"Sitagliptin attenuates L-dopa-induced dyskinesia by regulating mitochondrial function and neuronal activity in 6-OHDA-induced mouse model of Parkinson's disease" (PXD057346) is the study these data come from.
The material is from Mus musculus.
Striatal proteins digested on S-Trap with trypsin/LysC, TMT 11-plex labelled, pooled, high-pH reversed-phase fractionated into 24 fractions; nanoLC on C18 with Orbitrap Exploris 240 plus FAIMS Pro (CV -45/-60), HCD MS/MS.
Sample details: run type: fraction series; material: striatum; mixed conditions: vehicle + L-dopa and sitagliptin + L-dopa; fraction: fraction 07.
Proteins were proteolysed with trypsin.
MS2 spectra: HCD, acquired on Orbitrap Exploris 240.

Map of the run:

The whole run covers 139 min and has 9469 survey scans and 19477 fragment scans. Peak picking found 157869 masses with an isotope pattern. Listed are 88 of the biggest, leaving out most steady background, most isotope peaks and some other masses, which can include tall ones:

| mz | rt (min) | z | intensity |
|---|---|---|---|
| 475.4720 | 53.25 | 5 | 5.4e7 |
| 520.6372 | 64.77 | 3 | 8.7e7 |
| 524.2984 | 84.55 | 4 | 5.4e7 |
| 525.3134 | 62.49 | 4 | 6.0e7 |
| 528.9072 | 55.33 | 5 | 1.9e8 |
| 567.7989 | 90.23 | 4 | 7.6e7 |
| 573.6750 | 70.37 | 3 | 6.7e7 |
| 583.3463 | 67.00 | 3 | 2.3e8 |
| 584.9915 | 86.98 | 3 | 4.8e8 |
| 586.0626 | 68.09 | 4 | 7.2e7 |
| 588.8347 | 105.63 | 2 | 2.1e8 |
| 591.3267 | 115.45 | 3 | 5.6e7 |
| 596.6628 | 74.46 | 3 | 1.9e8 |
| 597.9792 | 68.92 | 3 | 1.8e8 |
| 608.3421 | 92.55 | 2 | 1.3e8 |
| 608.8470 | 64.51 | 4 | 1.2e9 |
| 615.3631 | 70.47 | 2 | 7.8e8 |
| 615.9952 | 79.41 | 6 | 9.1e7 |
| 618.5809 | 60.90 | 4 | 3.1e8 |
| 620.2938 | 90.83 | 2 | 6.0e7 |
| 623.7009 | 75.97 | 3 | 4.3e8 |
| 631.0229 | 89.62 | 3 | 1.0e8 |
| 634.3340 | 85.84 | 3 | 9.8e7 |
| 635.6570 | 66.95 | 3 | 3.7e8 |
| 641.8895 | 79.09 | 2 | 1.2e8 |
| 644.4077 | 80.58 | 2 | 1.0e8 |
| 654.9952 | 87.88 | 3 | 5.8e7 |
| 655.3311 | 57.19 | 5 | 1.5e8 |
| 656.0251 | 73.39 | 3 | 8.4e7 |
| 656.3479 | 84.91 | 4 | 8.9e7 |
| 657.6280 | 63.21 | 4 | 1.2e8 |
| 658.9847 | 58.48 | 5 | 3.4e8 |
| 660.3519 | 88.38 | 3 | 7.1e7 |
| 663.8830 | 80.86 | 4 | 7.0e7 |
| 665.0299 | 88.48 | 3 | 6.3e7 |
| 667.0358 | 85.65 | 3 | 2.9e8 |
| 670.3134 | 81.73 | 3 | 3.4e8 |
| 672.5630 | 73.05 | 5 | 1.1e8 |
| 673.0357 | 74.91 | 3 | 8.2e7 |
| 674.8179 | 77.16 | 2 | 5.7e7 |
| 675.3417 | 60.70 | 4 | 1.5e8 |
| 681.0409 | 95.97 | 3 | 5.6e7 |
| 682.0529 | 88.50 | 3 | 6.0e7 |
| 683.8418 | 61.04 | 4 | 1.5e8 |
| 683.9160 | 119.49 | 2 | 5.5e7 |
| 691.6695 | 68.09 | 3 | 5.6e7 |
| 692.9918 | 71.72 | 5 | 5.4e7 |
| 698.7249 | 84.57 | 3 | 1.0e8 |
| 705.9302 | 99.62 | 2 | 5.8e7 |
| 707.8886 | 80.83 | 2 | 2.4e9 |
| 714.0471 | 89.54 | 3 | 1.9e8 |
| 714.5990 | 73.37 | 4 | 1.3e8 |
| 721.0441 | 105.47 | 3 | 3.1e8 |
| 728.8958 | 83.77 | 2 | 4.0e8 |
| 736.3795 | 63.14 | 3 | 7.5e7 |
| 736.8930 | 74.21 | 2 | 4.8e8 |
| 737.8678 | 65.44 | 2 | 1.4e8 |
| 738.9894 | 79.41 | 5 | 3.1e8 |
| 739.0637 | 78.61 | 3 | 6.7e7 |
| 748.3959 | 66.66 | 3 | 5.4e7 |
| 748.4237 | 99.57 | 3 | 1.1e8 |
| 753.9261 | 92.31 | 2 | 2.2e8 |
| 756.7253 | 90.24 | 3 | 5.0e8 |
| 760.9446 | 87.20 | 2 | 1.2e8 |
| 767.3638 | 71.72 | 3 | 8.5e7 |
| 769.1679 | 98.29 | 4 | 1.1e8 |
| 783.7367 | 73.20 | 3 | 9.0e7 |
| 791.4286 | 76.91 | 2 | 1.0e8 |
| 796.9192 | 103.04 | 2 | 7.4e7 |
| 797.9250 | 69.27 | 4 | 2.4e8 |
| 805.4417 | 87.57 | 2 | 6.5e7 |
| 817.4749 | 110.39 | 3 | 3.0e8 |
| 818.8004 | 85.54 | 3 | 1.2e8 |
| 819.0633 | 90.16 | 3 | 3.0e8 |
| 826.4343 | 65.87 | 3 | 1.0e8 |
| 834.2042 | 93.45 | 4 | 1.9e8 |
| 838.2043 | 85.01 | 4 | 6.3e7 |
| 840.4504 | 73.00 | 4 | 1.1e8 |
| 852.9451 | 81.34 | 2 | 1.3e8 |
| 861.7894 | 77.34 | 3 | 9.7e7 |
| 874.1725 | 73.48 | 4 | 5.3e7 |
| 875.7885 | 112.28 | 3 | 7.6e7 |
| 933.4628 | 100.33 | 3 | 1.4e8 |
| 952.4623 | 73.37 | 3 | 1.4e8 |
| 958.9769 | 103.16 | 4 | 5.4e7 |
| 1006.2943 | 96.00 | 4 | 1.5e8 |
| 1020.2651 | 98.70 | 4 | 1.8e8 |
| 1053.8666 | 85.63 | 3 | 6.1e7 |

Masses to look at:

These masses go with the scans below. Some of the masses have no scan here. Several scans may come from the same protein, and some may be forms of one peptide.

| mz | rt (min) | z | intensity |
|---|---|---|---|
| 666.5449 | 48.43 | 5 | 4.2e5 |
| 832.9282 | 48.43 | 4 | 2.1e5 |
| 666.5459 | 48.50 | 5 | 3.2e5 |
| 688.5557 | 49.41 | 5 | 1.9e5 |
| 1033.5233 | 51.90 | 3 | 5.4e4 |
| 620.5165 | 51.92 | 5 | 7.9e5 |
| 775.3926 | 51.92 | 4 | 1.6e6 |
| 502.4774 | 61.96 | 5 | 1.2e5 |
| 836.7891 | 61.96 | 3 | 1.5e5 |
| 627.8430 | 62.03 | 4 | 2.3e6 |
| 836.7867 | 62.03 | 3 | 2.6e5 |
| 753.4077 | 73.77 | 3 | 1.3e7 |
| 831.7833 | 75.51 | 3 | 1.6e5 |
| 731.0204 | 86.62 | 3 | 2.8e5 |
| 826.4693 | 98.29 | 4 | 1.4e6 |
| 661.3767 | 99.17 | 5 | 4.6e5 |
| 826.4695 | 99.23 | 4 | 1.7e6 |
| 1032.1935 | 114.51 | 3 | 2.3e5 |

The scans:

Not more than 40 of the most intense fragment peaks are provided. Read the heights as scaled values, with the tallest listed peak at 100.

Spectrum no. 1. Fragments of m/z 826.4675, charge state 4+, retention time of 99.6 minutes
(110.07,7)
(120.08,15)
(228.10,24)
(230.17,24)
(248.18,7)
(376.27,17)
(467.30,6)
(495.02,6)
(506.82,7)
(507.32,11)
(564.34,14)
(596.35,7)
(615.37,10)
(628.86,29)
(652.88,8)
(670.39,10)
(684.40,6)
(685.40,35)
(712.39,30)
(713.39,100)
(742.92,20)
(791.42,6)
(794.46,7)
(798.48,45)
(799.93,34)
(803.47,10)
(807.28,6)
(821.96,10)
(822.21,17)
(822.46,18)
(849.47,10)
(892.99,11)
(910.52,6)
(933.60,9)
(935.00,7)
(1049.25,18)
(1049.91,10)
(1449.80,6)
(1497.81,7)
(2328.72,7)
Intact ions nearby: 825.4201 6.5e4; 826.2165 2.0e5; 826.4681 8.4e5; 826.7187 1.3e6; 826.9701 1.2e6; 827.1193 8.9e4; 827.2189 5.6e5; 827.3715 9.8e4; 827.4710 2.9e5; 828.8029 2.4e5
Proposed peptide: [TMT6plex]-ANK[TMT6plex]LQNELDNVSTLLEEAEK[TMT6plex]K[TMT6plex] (almost certain)
Source protein: Myosin-10 (Myh10, Q61879)
Interpreted peaks: 376.27 -> y1; 933.60 -> y4; 467.30 -> y4^2; 596.35 -> y6^2; 652.88 -> y7^2; 803.47 -> y10^2; 507.32 -> b5^2; 564.34 -> b6^2; 628.86 -> b7^2; 685.40 -> b8^2; 742.92 -> b9^2; 799.93 -> b10^2; 849.47 -> b11^2; 892.99 -> b12^2; 794.46 -> y10-H2O^2; 791.42 -> b10-NH3^2; 935.00 -> b13-NH3^2; 821.96 -> prec-H2O^4; 822.21 -> prec-NH3^4; 230.17 -> whole tag; 822.46 -> prec-NH3^4 iso1

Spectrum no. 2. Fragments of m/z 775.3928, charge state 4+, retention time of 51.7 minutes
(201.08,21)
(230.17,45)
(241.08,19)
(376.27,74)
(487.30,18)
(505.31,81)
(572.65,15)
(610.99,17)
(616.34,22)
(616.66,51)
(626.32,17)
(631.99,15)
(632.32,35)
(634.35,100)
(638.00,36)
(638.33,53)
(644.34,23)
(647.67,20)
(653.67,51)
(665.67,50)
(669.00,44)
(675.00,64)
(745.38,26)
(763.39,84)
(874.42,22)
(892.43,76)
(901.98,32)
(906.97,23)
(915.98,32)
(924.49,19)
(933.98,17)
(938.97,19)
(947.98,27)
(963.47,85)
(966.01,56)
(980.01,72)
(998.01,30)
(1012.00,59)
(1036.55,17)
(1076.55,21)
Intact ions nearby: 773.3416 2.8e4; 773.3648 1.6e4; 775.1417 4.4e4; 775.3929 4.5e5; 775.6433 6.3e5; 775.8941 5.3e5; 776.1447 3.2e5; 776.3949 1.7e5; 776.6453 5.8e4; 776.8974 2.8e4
Proposed peptide: [TMT6plex]-K[TMT6plex]LM[Oxidation]EDRIAEC[Carbamidomethyl]SSQLAEEEEK[TMT6plex] (highly likely)
Source protein: Myosin-10 (Myh10, Q61879)
Interpreted peaks: 376.27 -> y1; 505.31 -> y2; 634.35 -> y3; 763.39 -> y4; 892.43 -> y5; 963.47 -> y6; 1076.55 -> y7; 947.98 -> b12^2; 632.32 -> b12^3; 1012.00 -> b13^2; 675.00 -> b13^3; 487.30 -> y2-H2O; 616.34 -> y3-H2O; 745.38 -> y4-H2O; 874.42 -> y5-H2O; 938.97 -> b12-H2O^2; 201.08 -> int AE; 230.17 -> whole tag

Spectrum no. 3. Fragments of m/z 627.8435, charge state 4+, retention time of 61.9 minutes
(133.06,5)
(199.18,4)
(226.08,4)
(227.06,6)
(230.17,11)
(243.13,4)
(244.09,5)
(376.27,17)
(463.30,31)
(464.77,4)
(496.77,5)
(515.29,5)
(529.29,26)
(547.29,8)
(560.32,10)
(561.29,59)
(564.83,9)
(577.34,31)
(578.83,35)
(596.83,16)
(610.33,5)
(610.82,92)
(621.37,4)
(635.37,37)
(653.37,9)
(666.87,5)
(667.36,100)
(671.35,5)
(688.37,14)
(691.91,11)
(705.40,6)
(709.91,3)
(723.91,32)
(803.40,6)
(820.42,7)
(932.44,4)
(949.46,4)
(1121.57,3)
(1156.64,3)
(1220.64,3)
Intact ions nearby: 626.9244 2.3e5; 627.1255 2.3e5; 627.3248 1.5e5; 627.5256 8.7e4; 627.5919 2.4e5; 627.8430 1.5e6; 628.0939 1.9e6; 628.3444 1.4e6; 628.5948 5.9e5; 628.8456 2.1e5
Proposed peptide: [TMT6plex]-K[TMT6plex]M[Oxidation]EEEVLLLEDQNSK[TMT6plex] (almost certain)
Source protein: Myosin-10 (Myh10, Q61879)
Interpreted peaks: 376.27 -> y1; 463.30 -> y2; 577.34 -> y3; 705.40 -> y4; 820.42 -> y5; 949.46 -> y6; 496.77 -> b4^2; 1121.57 -> b5; 561.29 -> b5^2; 1220.64 -> b6; 610.82 -> b6^2; 667.36 -> b7^2; 723.91 -> b8^2; 560.32 -> y3-NH3; 688.37 -> y4-NH3; 803.40 -> y5-NH3; 932.44 -> y6-NH3; 1156.64 -> b6-CH4SO; 243.13 -> int LE; 244.09 -> int DQ; 230.17 -> whole tag

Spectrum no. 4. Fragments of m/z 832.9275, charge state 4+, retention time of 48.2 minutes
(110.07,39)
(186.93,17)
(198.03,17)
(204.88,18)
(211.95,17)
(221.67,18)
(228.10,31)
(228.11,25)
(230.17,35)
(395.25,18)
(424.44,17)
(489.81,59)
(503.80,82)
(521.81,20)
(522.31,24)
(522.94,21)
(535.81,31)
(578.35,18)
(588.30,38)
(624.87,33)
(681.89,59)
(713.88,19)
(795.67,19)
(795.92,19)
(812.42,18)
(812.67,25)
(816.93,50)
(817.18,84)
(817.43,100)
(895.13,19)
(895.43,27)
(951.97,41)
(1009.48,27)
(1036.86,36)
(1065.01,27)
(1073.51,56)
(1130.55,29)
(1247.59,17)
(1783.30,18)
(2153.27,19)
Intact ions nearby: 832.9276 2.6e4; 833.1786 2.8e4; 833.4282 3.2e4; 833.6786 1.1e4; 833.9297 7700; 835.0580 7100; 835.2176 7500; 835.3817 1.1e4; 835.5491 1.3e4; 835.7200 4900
Proposed peptide: [TMT6plex]-K[TMT6plex]M[Oxidation]QAHIQDLEEQLDEEEGARQK[TMT6plex] (highly likely)
Source protein: Myosin-10 (Myh10, Q61879)
Interpreted peaks: 588.30 -> y8^2; 895.43 -> y13^2; 951.97 -> y14^2; 1009.48 -> y15^2; 1073.51 -> y16^2; 535.81 -> b5^2; 713.88 -> b8^2; 1065.01 -> y16-NH3^2; 816.93 -> prec-CH4SO^4; 110.07 -> Imm-H; 230.17 -> whole tag; 817.18 -> prec-CH4SO^4 iso1; 817.43 -> prec-CH4SO^4 iso2

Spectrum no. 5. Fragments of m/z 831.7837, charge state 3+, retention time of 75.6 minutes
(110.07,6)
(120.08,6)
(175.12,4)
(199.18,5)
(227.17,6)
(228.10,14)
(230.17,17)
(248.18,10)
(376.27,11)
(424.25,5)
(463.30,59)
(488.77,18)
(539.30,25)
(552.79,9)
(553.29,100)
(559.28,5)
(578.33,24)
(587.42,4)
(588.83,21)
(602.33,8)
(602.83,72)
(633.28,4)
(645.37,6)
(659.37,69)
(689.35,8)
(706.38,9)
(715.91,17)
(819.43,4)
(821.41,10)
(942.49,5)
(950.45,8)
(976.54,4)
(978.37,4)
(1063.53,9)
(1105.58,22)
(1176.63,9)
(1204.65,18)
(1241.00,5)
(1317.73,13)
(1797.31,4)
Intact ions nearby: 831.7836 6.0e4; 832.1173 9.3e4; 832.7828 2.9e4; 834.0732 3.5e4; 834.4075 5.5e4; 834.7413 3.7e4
Proposed peptide: [TMT6plex]-K[TMT6plex]MEEEVLLLEDQN[Deamidated]SK[TMT6plex] (almost certain)
Source protein: Myosin-10 (Myh10, Q61879)
Interpreted peaks: 376.27 -> y1; 463.30 -> y2; 578.33 -> y3; 706.38 -> y4; 821.41 -> y5; 950.45 -> y6; 1063.53 -> y7; 587.42 -> b1; 424.25 -> b3^2; 976.54 -> b4; 488.77 -> b4^2; 1105.58 -> b5; 553.29 -> b5^2; 1204.65 -> b6; 602.83 -> b6^2; 1317.73 -> b7; 659.37 -> b7^2; 715.91 -> b8^2; 689.35 -> y4-NH3; 199.18 -> int LL-CO; 227.17 -> int LL; 230.17 -> whole tag

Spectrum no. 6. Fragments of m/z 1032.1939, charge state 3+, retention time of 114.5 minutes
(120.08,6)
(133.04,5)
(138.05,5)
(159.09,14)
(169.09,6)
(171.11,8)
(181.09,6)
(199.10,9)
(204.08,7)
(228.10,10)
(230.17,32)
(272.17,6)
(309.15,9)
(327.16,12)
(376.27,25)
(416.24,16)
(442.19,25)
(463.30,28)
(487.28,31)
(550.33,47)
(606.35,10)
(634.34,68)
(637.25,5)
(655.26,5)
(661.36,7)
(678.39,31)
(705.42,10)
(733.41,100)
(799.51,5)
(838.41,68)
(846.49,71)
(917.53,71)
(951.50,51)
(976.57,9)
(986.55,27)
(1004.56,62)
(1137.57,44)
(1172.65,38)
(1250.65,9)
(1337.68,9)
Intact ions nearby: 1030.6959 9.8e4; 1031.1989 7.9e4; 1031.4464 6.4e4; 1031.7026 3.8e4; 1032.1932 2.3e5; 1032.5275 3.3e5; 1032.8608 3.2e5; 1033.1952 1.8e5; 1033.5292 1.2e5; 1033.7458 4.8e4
Proposed peptide: [TMT6plex]-WAFVLASPAPTQDGSSLWLC[Carbamidomethyl]QSSK[TMT6plex] (almost certain)
Source protein: MKIAA0297 protein (Tecpr2, Q6ZQE1)
Interpreted peaks: 376.27 -> y1; 463.30 -> y2; 550.33 -> y3; 678.39 -> y4; 838.41 -> y5; 951.50 -> y6; 1137.57 -> y7; 1250.65 -> y8; 1337.68 -> y9; 416.24 -> b1; 487.28 -> b2; 634.34 -> b3; 733.41 -> b4; 846.49 -> b5; 917.53 -> b6; 1004.56 -> b7; 1172.65 -> b9; 661.36 -> y4-NH3; 986.55 -> b7-H2O; 606.35 -> a3; 705.42 -> a4; 976.57 -> a7; 169.09 -> int PA; 171.11 -> int PT-CO; 181.09 -> int PT-H2O; 199.10 -> int PT; 309.15 -> int PTQ-H2O; 327.16 -> int PTQ; 442.19 -> int PTQD; 120.08 -> Imm-F; 133.04 -> Imm-C(cam); 159.09 -> Imm-W; 230.17 -> whole tag

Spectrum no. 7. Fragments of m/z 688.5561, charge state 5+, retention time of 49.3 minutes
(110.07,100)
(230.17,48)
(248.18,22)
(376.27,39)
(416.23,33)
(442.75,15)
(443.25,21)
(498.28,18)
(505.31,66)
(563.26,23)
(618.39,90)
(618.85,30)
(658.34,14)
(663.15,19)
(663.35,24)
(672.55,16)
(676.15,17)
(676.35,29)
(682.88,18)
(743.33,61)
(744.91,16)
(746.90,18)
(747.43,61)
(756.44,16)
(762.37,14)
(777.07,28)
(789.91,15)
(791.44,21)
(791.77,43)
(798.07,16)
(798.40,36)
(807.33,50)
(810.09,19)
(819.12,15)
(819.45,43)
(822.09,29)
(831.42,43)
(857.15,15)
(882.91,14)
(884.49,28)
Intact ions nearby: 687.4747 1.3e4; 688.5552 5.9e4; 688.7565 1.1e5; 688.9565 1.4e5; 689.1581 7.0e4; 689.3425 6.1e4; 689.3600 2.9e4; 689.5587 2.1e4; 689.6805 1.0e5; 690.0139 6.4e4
Proposed peptide: [TMT6plex]-ADM[Oxidation]EDLM[Oxidation]SSK[TMT6plex]DDVGK[TMT6plex]NVHELEK[TMT6plex] (highly likely)
Source protein: Myosin-10 (Myh10, Q61879)
Interpreted peaks: 376.27 -> y1; 505.31 -> y2; 618.39 -> y3; 747.43 -> y4; 884.49 -> y5; 442.75 -> y5^2; 756.44 -> y9^2; 791.44 -> y15^3; 416.23 -> b2; 563.26 -> b3; 807.33 -> b5; 743.33 -> b5-CH4SO; 110.07 -> Imm-H; 230.17 -> whole tag; 791.77 -> y15^3 iso1

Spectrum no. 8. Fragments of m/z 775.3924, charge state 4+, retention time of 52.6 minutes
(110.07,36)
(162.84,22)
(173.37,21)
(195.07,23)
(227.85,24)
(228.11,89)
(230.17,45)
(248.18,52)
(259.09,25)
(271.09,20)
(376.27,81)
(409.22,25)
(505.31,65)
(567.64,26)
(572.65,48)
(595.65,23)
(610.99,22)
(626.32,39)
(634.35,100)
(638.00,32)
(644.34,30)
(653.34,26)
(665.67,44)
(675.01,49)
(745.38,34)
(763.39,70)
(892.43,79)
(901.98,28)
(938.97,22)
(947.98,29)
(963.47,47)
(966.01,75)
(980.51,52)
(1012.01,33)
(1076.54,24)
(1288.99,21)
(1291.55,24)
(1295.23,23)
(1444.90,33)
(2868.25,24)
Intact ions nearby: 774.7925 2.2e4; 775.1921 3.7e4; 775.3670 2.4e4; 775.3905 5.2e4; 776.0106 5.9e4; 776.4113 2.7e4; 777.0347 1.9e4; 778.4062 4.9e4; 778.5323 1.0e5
The same precursor as scan 2. Shared peaks include scan 2's b13^2, b13^3, y1, y2, y3, y4, y5 and y6.
Proposed peptide: [TMT6plex]-K[TMT6plex]LM[Oxidation]EDRIAEC[Carbamidomethyl]SSQLAEEEEK[TMT6plex] (highly likely)
Source protein: Myosin-10 (Myh10, Q61879)
Interpreted peaks: 376.27 -> y1; 505.31 -> y2; 634.35 -> y3; 763.39 -> y4; 892.43 -> y5; 963.47 -> y6; 947.98 -> b12^2; 1012.01 -> b13^2; 675.01 -> b13^3; 745.38 -> y4-H2O; 938.97 -> b12-H2O^2; 230.17 -> whole tag

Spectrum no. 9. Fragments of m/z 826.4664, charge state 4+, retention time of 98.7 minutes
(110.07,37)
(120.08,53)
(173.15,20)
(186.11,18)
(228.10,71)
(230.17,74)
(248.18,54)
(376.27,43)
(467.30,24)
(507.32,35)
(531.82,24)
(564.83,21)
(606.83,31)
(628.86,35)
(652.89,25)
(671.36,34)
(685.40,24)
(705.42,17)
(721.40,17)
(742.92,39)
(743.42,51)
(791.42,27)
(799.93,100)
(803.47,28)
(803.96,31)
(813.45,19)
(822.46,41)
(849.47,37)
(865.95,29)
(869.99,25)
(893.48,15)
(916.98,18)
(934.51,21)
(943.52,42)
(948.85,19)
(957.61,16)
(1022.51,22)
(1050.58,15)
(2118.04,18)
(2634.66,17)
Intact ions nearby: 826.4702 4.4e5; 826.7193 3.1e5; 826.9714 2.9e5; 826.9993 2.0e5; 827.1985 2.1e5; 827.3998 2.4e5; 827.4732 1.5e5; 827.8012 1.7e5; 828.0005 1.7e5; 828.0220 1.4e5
The same precursor as scan 1. Recurring here: scan 1's b8^2, b9^2, b10^2, b11^2, y1, y4^2, y7^2 and y10^2.
Proposed peptide: [TMT6plex]-ANK[TMT6plex]LQNELDNVSTLLEEAEK[TMT6plex]K[TMT6plex] (almost certain)
Source protein: Myosin-10 (Myh10, Q61879)
Interpreted peaks: 376.27 -> y1; 467.30 -> y4^2; 531.82 -> y5^2; 652.89 -> y7^2; 803.47 -> y10^2; 507.32 -> b5^2; 628.86 -> b7^2; 685.40 -> b8^2; 742.92 -> b9^2; 799.93 -> b10^2; 849.47 -> b11^2; 791.42 -> b10-NH3^2; 934.51 -> b13-H2O^2; 230.17 -> whole tag; 743.42 -> b9^2 iso1; 803.96 -> y10^2 iso1

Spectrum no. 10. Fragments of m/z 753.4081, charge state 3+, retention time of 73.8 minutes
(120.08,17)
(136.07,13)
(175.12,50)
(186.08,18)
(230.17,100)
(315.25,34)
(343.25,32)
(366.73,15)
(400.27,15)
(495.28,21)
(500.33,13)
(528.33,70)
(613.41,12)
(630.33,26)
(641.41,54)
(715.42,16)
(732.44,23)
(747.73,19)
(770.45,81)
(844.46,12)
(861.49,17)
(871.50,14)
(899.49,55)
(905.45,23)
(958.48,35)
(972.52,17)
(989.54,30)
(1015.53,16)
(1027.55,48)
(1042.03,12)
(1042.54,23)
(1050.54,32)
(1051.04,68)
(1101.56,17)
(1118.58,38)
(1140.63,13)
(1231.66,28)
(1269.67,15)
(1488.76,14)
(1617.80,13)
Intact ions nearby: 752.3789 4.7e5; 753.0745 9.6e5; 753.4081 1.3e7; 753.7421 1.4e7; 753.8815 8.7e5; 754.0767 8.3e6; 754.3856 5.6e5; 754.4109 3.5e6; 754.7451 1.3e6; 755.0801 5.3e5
Proposed peptide: [TMT6plex]-IGQLEEQLEQEAK[TMT6plex]ER (almost certain)
Source protein: Myosin-10 (Myh10, Q61879)
Interpreted peaks: 175.12 -> y1; 732.44 -> y4; 366.73 -> y4^2; 861.49 -> y5; 989.54 -> y6; 495.28 -> y6^2; 1118.58 -> y7; 1231.66 -> y8; 1488.76 -> y10; 1617.80 -> y11; 958.48 -> y14^2; 343.25 -> b1; 400.27 -> b2; 528.33 -> b3; 641.41 -> b4; 770.45 -> b5; 899.49 -> b6; 1027.55 -> b7; 1140.63 -> b8; 1269.67 -> b9; 715.42 -> y4-NH3; 844.46 -> y5-NH3; 972.52 -> y6-NH3; 1101.56 -> y7-NH3; 315.25 -> a1; 500.33 -> a3; 613.41 -> a4; 871.50 -> a6; 747.73 -> prec-NH3^3; 186.08 -> int GQ; 230.17 -> whole tag

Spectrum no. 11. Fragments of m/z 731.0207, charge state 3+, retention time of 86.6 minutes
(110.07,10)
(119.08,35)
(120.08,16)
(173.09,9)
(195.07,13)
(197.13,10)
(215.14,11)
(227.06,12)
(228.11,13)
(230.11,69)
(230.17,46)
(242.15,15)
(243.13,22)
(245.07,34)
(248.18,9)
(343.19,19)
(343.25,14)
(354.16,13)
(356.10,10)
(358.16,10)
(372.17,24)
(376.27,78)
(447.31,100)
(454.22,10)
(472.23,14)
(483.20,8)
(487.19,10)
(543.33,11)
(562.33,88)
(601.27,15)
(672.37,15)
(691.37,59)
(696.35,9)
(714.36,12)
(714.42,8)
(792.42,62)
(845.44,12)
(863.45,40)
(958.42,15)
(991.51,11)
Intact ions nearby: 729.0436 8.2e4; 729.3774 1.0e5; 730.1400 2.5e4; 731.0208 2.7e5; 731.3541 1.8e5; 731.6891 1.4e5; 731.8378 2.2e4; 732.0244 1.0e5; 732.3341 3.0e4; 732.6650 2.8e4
Proposed peptide: TQLEELEDELQATEDAK[TMT6plex] (almost certain)
Source protein: Myosin-10 (Myh10, Q61879) (or a close relative)
Interpreted peaks: 376.27 -> y1; 447.31 -> y2; 562.33 -> y3; 691.37 -> y4; 792.42 -> y5; 863.45 -> y6; 991.51 -> y7; 230.11 -> b2; 343.19 -> b3; 472.23 -> b4; 601.27 -> b5; 714.36 -> b6; 958.42 -> b8; 845.44 -> y6-H2O; 454.22 -> b4-H2O; 696.35 -> b6-H2O; 173.09 -> int AT; 215.14 -> int LE-CO; 227.06 -> int ED-H2O; 242.15 -> int QL; 243.13 -> int LE; 245.07 -> int ED; 354.16 -> int LEE-H2O; 358.16 -> int LED; 372.17 -> int LEE; 487.19 -> int ELED; 230.17 -> whole tag

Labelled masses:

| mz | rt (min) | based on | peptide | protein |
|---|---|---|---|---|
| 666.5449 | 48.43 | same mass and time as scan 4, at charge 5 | [TMT6plex]-K[TMT6plex]M[Oxidation]QAHIQDLEEQLDEEEGARQK[TMT6plex] | Myh10 |
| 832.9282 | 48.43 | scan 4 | [TMT6plex]-K[TMT6plex]M[Oxidation]QAHIQDLEEQLDEEEGARQK[TMT6plex] | Myh10 |
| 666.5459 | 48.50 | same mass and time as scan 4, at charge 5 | [TMT6plex]-K[TMT6plex]M[Oxidation]QAHIQDLEEQLDEEEGARQK[TMT6plex] | Myh10 |
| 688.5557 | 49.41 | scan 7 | [TMT6plex]-ADM[Oxidation]EDLM[Oxidation]SSK[TMT6plex]DDVGK[TMT6plex]NVHELEK[TMT6plex] | Myh10 |
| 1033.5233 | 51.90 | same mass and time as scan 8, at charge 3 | [TMT6plex]-K[TMT6plex]LM[Oxidation]EDRIAEC[Carbamidomethyl]SSQLAEEEEK[TMT6plex] | Myh10 |
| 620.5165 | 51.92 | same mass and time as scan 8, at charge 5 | [TMT6plex]-K[TMT6plex]LM[Oxidation]EDRIAEC[Carbamidomethyl]SSQLAEEEEK[TMT6plex] | Myh10 |
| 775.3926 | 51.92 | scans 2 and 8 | [TMT6plex]-K[TMT6plex]LM[Oxidation]EDRIAEC[Carbamidomethyl]SSQLAEEEEK[TMT6plex] | Myh10 |
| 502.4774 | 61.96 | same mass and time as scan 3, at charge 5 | [TMT6plex]-K[TMT6plex]M[Oxidation]EEEVLLLEDQNSK[TMT6plex] | Myh10 |
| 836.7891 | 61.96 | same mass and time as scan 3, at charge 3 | [TMT6plex]-K[TMT6plex]M[Oxidation]EEEVLLLEDQNSK[TMT6plex] | Myh10 |
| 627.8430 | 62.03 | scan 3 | [TMT6plex]-K[TMT6plex]M[Oxidation]EEEVLLLEDQNSK[TMT6plex] | Myh10 |
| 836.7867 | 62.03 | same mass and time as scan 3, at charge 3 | [TMT6plex]-K[TMT6plex]M[Oxidation]EEEVLLLEDQNSK[TMT6plex] | Myh10 |
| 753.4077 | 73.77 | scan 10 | [TMT6plex]-IGQLEEQLEQEAK[TMT6plex]ER | Myh10 |
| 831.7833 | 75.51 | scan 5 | [TMT6plex]-K[TMT6plex]MEEEVLLLEDQN[Deamidated]SK[TMT6plex] | Myh10 |
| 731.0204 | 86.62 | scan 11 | TQLEELEDELQATEDAK[TMT6plex] | Myh10 (or a close relative) |
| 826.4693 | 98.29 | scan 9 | [TMT6plex]-ANK[TMT6plex]LQNELDNVSTLLEEAEK[TMT6plex]K[TMT6plex] | Myh10 |
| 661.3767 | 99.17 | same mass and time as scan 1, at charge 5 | [TMT6plex]-ANK[TMT6plex]LQNELDNVSTLLEEAEK[TMT6plex]K[TMT6plex] | Myh10 |
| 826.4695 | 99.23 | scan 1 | [TMT6plex]-ANK[TMT6plex]LQNELDNVSTLLEEAEK[TMT6plex]K[TMT6plex] | Myh10 |
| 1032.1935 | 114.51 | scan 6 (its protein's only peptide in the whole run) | [TMT6plex]-WAFVLASPAPTQDGSSLWLC[Carbamidomethyl]QSSK[TMT6plex] | Tecpr2 (rests on one peptide) |

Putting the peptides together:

- Scans 1, 2, 3, 4, 5, 7, 8, 9, 10 and 11: 7 peptides of Myosin-10 (Myh10, Q61879). These scans cover residues 947-968, 982-996, 1002-1021, 1282-1302, 1511-1532, 1546-1562 and 1823-1837 of its 1976 residues. 1 of the peptides could also come from a close relative.